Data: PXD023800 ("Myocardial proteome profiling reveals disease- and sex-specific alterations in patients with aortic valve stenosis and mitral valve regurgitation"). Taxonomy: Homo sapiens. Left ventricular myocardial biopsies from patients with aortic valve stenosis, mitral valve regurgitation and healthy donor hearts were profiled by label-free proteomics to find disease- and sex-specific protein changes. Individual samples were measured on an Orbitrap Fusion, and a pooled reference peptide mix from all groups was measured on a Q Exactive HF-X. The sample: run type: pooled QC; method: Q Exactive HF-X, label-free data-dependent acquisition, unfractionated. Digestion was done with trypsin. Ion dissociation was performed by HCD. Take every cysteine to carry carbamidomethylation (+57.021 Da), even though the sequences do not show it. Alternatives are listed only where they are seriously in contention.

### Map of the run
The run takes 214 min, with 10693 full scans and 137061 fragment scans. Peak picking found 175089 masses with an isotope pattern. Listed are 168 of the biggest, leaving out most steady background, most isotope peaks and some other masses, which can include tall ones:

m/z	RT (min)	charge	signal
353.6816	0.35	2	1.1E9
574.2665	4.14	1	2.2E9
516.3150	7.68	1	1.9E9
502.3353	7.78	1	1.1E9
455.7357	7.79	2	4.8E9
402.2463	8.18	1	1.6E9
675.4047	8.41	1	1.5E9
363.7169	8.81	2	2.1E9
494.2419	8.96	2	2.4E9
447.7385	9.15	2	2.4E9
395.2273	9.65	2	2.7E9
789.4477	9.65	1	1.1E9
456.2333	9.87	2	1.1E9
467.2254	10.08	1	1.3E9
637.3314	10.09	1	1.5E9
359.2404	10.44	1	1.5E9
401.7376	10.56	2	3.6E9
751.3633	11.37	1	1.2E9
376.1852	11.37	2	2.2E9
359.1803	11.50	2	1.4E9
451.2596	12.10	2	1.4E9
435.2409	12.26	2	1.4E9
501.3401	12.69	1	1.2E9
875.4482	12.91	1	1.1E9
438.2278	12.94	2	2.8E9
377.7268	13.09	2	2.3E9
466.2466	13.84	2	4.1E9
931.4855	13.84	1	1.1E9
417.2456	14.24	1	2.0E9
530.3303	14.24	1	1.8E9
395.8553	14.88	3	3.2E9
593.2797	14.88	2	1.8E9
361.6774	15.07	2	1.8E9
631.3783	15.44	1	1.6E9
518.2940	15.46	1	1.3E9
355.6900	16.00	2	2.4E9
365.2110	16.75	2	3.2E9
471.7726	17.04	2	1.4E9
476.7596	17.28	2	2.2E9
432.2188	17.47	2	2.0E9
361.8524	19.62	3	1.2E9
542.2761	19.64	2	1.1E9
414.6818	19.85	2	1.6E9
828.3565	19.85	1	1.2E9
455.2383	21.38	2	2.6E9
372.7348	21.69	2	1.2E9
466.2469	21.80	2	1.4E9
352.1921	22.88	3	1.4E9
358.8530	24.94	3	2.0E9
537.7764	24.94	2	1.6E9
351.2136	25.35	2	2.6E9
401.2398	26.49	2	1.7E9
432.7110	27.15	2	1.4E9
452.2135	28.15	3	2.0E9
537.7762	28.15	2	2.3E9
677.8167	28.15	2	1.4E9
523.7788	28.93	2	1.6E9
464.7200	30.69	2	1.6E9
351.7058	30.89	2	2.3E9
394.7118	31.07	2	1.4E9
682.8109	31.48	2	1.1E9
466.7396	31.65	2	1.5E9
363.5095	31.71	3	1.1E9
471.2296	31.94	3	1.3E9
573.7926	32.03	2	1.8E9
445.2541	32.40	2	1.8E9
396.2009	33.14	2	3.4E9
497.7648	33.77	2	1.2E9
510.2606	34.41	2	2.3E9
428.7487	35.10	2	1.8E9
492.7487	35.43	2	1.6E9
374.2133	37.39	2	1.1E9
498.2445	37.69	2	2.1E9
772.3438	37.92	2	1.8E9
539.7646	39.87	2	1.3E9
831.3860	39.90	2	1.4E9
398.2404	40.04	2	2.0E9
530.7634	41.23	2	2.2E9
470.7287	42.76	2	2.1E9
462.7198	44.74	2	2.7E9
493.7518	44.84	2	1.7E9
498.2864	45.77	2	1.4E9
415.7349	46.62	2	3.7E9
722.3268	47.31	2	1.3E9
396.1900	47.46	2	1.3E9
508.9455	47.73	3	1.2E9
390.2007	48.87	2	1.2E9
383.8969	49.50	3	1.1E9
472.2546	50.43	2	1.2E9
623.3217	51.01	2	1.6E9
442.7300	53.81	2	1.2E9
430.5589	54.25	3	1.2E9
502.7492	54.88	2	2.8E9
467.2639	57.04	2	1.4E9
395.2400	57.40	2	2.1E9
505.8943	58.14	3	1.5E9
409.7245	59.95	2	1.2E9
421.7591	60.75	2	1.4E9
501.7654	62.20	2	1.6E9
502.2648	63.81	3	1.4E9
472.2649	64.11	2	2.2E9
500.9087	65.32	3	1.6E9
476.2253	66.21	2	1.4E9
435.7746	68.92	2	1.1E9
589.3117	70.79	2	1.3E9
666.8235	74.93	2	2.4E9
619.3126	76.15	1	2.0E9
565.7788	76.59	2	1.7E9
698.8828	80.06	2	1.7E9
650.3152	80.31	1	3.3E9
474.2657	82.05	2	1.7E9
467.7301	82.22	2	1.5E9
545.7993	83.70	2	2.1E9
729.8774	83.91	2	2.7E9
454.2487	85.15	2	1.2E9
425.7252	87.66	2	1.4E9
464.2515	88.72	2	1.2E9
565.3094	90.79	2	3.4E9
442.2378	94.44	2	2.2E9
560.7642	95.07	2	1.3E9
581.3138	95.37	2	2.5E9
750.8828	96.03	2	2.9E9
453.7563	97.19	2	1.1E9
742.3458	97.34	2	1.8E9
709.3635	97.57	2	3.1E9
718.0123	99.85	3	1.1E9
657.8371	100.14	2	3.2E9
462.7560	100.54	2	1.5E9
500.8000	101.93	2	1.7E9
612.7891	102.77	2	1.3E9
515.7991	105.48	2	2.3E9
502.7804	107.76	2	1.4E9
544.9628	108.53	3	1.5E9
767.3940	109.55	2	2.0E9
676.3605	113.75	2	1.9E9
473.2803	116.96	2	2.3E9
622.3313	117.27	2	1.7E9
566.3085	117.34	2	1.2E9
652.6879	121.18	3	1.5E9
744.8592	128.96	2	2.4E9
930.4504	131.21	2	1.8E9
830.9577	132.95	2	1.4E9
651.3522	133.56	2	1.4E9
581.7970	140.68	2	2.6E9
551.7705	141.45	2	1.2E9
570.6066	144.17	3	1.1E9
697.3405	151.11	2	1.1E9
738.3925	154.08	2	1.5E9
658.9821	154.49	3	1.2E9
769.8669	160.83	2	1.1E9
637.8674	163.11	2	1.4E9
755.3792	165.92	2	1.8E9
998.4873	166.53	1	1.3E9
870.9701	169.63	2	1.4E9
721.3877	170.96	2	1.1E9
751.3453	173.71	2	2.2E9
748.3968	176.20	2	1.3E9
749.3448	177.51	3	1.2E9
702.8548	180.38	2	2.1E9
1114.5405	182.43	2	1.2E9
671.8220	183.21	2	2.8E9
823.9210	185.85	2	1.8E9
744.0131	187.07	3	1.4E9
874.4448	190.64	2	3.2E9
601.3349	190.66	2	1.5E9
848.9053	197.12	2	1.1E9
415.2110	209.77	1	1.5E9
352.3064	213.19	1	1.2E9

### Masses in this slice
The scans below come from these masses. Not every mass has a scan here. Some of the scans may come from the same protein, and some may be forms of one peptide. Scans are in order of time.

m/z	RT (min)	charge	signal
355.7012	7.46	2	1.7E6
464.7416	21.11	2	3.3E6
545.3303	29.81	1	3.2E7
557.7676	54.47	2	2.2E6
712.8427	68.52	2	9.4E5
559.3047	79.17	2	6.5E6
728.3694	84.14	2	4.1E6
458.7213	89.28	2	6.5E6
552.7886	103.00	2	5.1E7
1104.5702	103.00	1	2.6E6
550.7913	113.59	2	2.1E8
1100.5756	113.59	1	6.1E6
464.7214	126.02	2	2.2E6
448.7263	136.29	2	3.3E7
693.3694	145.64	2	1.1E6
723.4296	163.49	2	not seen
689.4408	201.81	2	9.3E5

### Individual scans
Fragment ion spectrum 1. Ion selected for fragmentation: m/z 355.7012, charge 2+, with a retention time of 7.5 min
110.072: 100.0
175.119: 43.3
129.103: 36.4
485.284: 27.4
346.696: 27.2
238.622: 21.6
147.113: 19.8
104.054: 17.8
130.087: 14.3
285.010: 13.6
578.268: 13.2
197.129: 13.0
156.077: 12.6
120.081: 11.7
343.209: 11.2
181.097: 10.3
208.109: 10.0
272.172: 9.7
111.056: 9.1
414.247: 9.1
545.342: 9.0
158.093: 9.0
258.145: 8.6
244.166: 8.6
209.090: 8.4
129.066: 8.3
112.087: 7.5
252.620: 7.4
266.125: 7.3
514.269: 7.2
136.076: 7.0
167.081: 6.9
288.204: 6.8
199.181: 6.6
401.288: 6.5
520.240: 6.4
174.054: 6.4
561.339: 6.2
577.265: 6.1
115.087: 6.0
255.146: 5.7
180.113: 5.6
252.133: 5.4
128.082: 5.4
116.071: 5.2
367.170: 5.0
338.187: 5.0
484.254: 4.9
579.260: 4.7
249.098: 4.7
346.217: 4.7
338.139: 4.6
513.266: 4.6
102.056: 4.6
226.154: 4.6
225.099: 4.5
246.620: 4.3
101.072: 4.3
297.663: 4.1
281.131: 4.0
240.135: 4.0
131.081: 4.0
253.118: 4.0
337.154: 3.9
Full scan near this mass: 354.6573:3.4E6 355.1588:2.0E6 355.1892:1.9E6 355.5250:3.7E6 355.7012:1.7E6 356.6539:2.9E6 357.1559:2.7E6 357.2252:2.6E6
Proposed sequence: QPAAAPR (very likely, 95%)
Protein: Microtubule-associated protein tau (MAPT, P10636)
Fragment annotation: a1 101.072, immonium R-NH3 112.087, y1-NH3 158.093, y1 175.119, b2-H2O 208.109, b2-NH3 209.090, internal-PAA 240.135, y2-NH3 255.146, y2 272.172, y3 343.209, precursor-H2O(2+) 346.696, y4 414.247, y5 485.284

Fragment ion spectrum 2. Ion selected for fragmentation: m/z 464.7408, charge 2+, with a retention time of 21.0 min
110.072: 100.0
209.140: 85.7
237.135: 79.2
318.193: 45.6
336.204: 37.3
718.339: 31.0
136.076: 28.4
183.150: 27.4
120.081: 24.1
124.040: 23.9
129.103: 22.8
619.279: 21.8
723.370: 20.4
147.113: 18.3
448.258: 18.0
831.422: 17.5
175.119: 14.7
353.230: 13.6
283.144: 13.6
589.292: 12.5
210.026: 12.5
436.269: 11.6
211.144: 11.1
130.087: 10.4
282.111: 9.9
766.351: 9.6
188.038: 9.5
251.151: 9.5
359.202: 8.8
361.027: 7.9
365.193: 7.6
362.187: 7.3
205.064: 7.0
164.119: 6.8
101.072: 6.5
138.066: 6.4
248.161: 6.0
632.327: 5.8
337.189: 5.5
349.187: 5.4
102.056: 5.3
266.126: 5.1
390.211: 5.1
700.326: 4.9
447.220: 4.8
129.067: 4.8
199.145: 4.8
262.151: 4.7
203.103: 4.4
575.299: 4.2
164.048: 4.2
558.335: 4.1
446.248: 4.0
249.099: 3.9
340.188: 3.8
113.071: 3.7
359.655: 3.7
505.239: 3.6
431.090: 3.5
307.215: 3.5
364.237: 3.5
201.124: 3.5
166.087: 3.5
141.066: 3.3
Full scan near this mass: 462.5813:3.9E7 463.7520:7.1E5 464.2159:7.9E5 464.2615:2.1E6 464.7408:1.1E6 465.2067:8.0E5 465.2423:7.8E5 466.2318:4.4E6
Proposed sequence: PLETEPSR (likely, 80%)
Protein: Solute carrier family 41 member 3 (SLC41A3, Q96GZ6), if the peptide is right
Fragment annotation: immonium E 102.056, y1 175.119, a2 183.150, b2 211.144, y2 262.151, b3 340.188, y3 359.202, y5 589.292, y6-H2O 700.326, y6 718.339, y7 831.422

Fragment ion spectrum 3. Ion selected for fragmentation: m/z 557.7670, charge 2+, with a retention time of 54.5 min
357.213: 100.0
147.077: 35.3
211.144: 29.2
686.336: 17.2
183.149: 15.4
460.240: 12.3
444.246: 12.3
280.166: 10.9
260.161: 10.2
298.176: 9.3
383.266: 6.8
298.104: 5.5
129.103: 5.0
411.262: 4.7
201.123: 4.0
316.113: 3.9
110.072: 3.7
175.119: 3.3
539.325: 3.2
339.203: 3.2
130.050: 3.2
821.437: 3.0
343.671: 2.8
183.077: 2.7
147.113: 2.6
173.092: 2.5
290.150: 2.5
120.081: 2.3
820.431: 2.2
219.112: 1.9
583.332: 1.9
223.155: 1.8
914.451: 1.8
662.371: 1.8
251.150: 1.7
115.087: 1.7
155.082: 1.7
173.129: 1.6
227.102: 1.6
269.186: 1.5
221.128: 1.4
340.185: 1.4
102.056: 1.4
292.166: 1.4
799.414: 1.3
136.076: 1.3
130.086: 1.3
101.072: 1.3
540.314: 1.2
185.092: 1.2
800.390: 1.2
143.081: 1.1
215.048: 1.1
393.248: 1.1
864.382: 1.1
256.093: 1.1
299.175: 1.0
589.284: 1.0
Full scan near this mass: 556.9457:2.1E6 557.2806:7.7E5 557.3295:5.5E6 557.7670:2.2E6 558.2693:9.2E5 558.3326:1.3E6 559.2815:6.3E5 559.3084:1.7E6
Proposed sequence: EADLPEPSEK (near certain, 99%)
Protein: Microtubule-associated protein tau (MAPT, P10636)
Fragment annotation: a1 102.056, y1-H2O 129.103, y1-NH3 130.086, y1 147.113, a2 173.092, b2-H2O 183.077, b3-H2O 298.104, b3 316.113, y6(2+) 343.671, y4 460.240, y5 589.284, y6 686.336, y7 799.414, y8 914.451

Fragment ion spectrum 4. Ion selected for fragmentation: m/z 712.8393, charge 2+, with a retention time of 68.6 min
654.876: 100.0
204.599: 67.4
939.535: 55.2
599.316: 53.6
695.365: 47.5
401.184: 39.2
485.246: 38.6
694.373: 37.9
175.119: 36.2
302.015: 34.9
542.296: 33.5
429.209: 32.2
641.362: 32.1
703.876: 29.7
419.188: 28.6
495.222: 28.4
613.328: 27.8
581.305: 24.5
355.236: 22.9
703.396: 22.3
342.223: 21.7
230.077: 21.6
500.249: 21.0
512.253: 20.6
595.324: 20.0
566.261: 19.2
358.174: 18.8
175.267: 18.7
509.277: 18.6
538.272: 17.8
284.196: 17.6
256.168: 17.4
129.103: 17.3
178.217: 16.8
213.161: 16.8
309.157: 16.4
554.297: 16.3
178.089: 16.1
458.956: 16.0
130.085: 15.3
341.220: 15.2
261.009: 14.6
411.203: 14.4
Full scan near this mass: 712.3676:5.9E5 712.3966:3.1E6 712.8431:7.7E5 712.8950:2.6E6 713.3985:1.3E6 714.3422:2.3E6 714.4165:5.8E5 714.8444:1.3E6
Proposed sequence: unknown

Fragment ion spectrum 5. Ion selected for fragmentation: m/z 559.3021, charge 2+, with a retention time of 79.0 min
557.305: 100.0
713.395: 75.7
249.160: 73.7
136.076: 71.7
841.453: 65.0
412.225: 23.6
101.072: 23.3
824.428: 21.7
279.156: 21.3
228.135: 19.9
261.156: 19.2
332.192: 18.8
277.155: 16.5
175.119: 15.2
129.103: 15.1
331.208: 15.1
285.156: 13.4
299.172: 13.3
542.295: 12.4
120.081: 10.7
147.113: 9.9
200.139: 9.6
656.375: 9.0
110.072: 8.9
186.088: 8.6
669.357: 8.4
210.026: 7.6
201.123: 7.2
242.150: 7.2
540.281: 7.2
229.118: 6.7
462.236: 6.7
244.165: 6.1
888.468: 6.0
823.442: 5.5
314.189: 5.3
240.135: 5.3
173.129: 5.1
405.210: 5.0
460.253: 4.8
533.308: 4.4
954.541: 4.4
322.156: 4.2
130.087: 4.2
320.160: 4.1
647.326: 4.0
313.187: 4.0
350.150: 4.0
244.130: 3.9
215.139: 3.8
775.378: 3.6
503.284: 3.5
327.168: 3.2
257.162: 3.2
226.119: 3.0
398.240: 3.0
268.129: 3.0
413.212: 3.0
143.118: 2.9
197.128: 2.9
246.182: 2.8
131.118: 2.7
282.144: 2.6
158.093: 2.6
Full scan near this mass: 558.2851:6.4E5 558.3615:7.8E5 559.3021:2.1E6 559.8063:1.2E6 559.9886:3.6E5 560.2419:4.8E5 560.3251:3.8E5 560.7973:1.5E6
Proposed sequence: YLQGVPEGVR (near certain, 99%)
Protein: Iron-sulfur cluster assembly factor IBA57, mitochondrial (IBA57, Q5T440)
Fragment annotation: immonium Q 101.072, immonium Y 136.076, y1-NH3 158.093, y1 175.119, internal-QG 186.088, internal-VP 197.128, internal-LQ 242.150, a2 249.160, y2-NH3 257.162, b2 277.155, y5(2+) 279.156, internal-QGV 285.156, internal-LQG 299.172, y3 331.208, internal-LQGV 398.240, b3 405.210, y8-H2O(2+) 412.225, y4 460.253, b4 462.236, y5-NH3 540.281, y5 557.305, y6 656.375, y7 713.395, y8-H2O 823.442, y8-NH3 824.428, y8 841.453, y9 954.541

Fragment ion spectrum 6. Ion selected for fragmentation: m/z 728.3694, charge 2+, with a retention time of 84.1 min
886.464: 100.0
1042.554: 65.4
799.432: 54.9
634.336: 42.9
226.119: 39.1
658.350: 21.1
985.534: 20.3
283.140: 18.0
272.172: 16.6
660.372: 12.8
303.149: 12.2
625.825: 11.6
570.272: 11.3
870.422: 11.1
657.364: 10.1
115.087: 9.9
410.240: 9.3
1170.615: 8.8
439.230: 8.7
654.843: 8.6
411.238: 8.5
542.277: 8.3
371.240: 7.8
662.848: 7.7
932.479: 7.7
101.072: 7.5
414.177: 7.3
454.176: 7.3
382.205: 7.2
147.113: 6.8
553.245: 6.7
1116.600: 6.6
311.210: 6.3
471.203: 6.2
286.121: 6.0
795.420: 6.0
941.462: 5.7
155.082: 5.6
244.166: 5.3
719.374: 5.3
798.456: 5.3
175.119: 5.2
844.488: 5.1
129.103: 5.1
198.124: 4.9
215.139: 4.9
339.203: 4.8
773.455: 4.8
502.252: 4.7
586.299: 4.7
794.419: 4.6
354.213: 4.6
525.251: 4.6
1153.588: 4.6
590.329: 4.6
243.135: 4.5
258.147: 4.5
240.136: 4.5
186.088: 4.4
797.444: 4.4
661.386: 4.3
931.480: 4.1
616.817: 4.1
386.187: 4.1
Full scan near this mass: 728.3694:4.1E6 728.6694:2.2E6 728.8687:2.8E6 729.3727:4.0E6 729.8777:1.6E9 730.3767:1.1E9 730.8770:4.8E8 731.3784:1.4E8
Proposed sequence: MGPQGVSPTTEVPR (near certain, 99%)
Protein: Isoform 3 of Obscurin (OBSCN, Q5VST9-3)
Fragment annotation: immonium Q 101.072, internal-GP 155.082, y1 175.119, internal-QG 186.088, internal-PQ-CO 198.124, internal-PQ 226.119, y2 272.172, internal-GPQ 283.140, b3 286.121, y3-NH3 354.213, y3 371.240, a4 386.187, b4 414.177, b5-NH3 454.176, b5 471.203, a6 542.277, b6-NH3 553.245, b6 570.272, y12-NH3(2+) 625.825, y12(2+) 634.336, y13(2+) 662.848, y7 799.432, y8 886.464, y9 985.534, y10 1042.554, y11-NH3 1153.588, y11 1170.615

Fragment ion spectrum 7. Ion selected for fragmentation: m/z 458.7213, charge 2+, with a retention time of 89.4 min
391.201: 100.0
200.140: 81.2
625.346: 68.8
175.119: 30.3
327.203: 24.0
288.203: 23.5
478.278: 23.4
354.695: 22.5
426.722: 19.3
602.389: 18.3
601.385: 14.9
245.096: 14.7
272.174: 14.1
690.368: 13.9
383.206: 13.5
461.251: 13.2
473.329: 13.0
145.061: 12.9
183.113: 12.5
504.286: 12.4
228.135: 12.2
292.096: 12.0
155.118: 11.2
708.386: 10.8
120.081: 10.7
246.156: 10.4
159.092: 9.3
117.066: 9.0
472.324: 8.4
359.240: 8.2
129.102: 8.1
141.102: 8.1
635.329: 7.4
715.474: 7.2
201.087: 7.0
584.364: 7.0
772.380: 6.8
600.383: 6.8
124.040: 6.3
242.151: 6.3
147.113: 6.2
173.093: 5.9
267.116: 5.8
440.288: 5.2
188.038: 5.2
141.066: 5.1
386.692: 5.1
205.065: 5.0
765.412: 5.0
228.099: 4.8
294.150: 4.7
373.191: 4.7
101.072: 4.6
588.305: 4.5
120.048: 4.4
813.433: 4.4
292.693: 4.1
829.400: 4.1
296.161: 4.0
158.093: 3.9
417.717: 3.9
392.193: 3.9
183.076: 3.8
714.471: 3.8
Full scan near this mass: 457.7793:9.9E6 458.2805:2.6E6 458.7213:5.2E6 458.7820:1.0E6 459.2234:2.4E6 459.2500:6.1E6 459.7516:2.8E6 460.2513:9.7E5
Proposed sequence: SGM(ox)FW(kyn)LR (very likely, 90%)
Protein: Cytochrome b-c1 complex subunit 1, mitochondrial (UQCRC1, P31930)
Fragment annotation: a2 117.066, immonium F 120.081, b2 145.061, y1-NH3 158.093, immonium W 159.092, y1 175.119, b3-CH4SO 228.099, y2 288.203, b3 292.096, y5-CH4SO(2+) 354.695, y5(2+) 386.692, precursor-CH4SO(2+) 426.722, y3-NH3 461.251, y3 478.278, y4 625.346, y5-CH4SO 708.386, y5 772.380, y6 829.400

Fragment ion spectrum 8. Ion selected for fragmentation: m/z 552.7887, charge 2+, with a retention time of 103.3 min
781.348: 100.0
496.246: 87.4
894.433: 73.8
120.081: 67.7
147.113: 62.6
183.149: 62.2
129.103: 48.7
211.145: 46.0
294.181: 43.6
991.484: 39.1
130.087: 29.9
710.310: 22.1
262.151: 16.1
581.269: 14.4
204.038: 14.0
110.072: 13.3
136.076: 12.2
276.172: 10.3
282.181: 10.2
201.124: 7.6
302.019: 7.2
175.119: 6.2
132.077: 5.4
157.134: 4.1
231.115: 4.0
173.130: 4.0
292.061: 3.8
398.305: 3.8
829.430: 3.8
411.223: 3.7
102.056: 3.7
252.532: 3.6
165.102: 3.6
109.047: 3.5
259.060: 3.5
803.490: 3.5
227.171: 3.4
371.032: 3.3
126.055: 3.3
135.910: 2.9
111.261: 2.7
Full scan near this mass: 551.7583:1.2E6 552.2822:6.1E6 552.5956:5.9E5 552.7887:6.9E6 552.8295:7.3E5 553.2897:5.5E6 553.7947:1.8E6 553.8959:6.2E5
Proposed sequence: IPLAEW(kyn)ESR (very likely, 90%)
Protein: Cytochrome b-c1 complex subunit 1, mitochondrial (UQCRC1, P31930)
Fragment annotation: immonium E 102.056, y1 175.119, a2 183.149, b2 211.145, y2 262.151, internal-PLA 282.181, internal-PLAE 411.223, y8(2+) 496.246, y4 581.269, y5 710.310, y6 781.348, y7 894.433, y8 991.484

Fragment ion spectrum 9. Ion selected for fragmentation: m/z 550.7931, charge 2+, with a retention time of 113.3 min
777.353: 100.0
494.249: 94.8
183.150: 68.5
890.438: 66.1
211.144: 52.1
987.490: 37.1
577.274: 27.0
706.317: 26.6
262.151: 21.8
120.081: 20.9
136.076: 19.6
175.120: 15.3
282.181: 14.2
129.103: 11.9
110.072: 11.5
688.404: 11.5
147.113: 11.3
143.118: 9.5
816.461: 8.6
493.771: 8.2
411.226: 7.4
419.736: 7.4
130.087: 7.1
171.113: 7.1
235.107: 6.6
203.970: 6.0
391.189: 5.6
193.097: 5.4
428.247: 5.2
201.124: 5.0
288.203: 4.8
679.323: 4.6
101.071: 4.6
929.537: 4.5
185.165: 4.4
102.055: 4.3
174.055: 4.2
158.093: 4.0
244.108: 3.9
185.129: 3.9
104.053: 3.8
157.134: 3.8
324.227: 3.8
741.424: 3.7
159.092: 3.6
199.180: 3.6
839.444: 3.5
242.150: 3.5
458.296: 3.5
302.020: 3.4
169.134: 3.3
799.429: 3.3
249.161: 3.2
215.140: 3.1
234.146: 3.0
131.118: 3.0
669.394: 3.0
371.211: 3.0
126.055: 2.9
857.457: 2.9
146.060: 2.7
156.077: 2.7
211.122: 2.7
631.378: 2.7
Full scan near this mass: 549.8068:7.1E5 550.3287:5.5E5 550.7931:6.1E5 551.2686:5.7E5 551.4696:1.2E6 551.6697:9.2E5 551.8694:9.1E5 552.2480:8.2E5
Against scan 8, the neutral mass is about 3.99 Da lighter. Shared peaks include scan 8's b2, y1 and y2. Moved by the same mass: that scan's y4 to 577.274, y5 to 706.317, y6 to 777.353, y7 to 890.438, y8 to 987.490.
Proposed sequence: IPLAEWESR (near certain, 99%)
Protein: Cytochrome b-c1 complex subunit 1, mitochondrial (UQCRC1, P31930)
Fragment annotation: immonium E 102.055, internal-LA-CO 157.134, y1-NH3 158.093, immonium W 159.092, y1 175.120, a2 183.150, internal-LA 185.129, b2 211.144, y2 262.151, internal-PLA 282.181, b3 324.227, internal-PLAE 411.226, y8(2+) 494.249, y4 577.274, y5 706.317, y6 777.353, y7 890.438, y8 987.490
Probably mixed in: AVIQGLETLR (2+), giving b2 171.113, y2 288.203, y5 631.378, y6 688.404, y7 816.461, y8 929.537

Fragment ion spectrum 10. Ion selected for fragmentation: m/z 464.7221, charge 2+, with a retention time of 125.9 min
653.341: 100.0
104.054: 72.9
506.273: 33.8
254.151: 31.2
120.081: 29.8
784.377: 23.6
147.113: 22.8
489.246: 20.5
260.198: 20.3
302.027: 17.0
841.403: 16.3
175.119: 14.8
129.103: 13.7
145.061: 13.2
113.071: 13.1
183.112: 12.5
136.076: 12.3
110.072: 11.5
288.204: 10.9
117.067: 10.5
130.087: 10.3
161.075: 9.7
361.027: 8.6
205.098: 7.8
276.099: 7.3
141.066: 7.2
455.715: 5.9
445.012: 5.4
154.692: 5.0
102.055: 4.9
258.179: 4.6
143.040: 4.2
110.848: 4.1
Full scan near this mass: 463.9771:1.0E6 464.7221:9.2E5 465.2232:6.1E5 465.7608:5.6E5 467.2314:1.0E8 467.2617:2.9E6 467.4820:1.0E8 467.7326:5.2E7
Relative to scan 7, this peptide measures about 12.00 Da heavier. Recurring here: scan 7's b2, y1 and y2. Shifted by that mass: that scan's y5 to 784.377, y6 to 841.403.
Proposed sequence: SGMFW(diox)LR (very likely, 90%)
Protein: Cytochrome b-c1 complex subunit 1, mitochondrial (UQCRC1, P31930)
Fragment annotation: immonium M 104.054, a2 117.067, immonium F 120.081, b2 145.061, y1 175.119, b3 276.099, y2 288.204, precursor-H2O(2+) 455.715, y3-NH3 489.246, y3 506.273, y4 653.341, y5 784.377, y6 841.403

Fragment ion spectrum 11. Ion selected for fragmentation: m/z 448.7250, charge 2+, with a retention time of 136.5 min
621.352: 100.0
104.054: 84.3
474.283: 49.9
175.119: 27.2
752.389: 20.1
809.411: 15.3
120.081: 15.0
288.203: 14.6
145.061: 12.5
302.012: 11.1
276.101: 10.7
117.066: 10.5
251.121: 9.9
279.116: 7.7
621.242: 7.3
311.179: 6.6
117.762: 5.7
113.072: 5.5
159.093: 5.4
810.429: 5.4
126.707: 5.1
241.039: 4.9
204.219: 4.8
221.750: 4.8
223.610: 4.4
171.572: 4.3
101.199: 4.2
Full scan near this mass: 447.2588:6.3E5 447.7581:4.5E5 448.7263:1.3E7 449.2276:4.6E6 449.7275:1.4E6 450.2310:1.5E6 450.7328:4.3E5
Compared with scan 10, the neutral mass is about 31.99 Da lighter. Shared peaks include scan 10's b2, b3, y1 and y2. Moved by the same mass: that scan's y3 to 474.283, y4 to 621.352, y5 to 752.389, y6 to 809.411.
Proposed sequence: SGMFWLR (near certain, 99%)
Protein: Cytochrome b-c1 complex subunit 1, mitochondrial (UQCRC1, P31930)
Fragment annotation: immonium M 104.054, a2 117.066, immonium F 120.081, b2 145.061, immonium W 159.093, y1 175.119, internal-MF-CO 251.121, b3 276.101, internal-MF 279.116, y2 288.203, y4(2+) 311.179, y3 474.283, y4 621.352, y5 752.389, y6 809.411

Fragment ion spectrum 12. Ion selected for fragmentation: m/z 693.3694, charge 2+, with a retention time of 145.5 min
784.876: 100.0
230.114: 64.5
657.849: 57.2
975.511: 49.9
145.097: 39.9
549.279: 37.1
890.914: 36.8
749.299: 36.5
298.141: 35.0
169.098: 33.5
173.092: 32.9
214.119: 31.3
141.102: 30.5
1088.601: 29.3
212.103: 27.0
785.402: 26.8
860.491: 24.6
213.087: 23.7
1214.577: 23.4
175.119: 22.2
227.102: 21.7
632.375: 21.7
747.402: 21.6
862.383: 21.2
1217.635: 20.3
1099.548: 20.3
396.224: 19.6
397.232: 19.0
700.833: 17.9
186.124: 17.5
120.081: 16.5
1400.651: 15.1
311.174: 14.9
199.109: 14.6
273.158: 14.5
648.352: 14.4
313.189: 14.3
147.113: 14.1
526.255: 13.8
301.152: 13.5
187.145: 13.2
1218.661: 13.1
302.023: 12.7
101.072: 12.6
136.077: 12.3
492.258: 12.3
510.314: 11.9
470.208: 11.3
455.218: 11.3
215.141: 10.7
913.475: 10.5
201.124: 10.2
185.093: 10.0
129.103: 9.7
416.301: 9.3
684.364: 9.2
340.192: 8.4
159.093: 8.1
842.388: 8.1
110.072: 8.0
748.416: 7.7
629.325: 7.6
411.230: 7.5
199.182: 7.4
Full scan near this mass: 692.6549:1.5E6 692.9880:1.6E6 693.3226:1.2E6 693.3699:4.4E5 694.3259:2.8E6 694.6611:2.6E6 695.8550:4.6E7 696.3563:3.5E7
Proposed sequence: unidentified
Part of the spectrum fits: TAGAPDPAWDWQHVGPGYR (3+), giving b2 173.092, y1 175.119, b3 230.114, b4 301.152, y4 492.258, y5 549.279, y7 785.402, y9 1099.548, y10 1214.577, y11 1400.651

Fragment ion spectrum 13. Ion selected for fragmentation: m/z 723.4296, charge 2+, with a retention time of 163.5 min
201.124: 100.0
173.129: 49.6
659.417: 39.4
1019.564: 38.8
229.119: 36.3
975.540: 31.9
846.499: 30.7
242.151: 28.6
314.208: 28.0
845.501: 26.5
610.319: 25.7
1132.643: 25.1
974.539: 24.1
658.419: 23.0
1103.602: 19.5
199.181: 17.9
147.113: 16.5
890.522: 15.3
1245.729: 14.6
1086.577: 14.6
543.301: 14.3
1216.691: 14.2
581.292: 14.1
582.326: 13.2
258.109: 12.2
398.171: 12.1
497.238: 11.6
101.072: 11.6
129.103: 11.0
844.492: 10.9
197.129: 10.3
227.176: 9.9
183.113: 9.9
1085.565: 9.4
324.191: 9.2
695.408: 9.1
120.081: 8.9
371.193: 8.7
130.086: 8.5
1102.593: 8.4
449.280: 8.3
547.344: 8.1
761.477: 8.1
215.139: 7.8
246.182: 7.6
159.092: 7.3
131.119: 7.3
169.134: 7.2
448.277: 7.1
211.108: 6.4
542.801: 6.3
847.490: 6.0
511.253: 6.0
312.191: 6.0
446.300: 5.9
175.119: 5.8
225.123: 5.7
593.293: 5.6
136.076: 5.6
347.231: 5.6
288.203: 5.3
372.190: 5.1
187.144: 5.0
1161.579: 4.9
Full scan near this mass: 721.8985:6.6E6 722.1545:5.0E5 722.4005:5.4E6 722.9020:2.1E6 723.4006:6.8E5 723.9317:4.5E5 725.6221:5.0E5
Proposed sequence: TVIIEETITTVVK (near certain, 99%)
Protein: Isoform 3 of Obscurin (OBSCN, Q5VST9-3)
Fragment annotation: y1-H2O 129.103, y1-NH3 130.086, y1 147.113, a2 173.129, b2-H2O 183.113, b2 201.124, y2 246.182, b3 314.208, y4 446.300, y5 547.344, y7 761.477, y8 890.522, y9 1019.564, y10 1132.643, y11 1245.729

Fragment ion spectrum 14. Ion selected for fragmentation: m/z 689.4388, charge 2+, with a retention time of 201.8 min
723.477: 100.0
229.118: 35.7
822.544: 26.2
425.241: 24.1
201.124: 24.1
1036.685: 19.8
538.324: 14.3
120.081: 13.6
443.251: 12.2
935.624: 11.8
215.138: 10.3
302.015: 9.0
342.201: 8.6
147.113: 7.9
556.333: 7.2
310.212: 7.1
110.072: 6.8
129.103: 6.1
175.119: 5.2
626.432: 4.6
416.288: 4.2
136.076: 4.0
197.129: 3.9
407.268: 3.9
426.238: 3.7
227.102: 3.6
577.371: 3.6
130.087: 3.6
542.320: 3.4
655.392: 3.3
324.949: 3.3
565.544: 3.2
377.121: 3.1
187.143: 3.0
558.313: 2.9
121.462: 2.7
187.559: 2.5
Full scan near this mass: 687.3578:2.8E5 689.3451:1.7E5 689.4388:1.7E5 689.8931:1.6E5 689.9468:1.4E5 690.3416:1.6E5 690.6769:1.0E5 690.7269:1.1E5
Proposed sequence: DLLTLVPPLVGLK (near certain, 99%)
Protein: Solute carrier family 41 member 3 (SLC41A3, Q96GZ6)
Fragment annotation: y1-H2O 129.103, y1-NH3 130.087, y1 147.113, internal-LT-CO 187.143, internal-VP 197.129, a2 201.124, internal-LT 215.138, b2 229.118, internal-LVP 310.212, b3 342.201, internal-LVPP 407.268, y4 416.288, b4-H2O 425.241, b4 443.251, b5-H2O 538.324, b5 556.333, internal-PPLVGL 577.371, y6 626.432, b6 655.392, y7 723.477, y8 822.544, y9 935.624, y10 1036.685

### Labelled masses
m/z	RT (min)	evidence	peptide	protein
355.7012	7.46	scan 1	QPAAAPR	MAPT
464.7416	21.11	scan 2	PLETEPSR (uncertain)	SLC41A3, if the peptide is right
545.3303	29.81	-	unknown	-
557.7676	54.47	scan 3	EADLPEPSEK	MAPT
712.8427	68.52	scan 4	unknown	-
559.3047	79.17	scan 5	YLQGVPEGVR	IBA57
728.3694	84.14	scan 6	MGPQGVSPTTEVPR	OBSCN
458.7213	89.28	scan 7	SGM(ox)FW(kyn)LR	UQCRC1
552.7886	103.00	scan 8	IPLAEW(kyn)ESR	UQCRC1
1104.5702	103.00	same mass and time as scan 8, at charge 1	IPLAEW(kyn)ESR	UQCRC1
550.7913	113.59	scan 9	IPLAEWESR	UQCRC1
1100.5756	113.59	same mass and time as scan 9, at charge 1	IPLAEWESR	UQCRC1
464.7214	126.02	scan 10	SGMFW(diox)LR	UQCRC1
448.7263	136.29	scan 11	SGMFWLR	UQCRC1
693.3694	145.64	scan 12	unknown	-
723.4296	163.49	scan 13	TVIIEETITTVVK	OBSCN
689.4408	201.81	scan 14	DLLTLVPPLVGLK	SLC41A3

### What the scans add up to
- Scans 1 and 3: 2 peptides of Microtubule-associated protein tau (MAPT, P10636). These scans cover residues 348-364 of its 758 residues.
- Scans 6 and 13: 2 peptides of Isoform 3 of Obscurin (OBSCN, Q5VST9-3). These scans cover residues 6232-6244 and 6339-6352 of its 6620 residues.
- Scans 7, 8, 9, 10 and 11: 2 peptides of Cytochrome b-c1 complex subunit 1, mitochondrial (UQCRC1, P31930). These scans cover residues 424-432 and 473-479 of its 480 residues.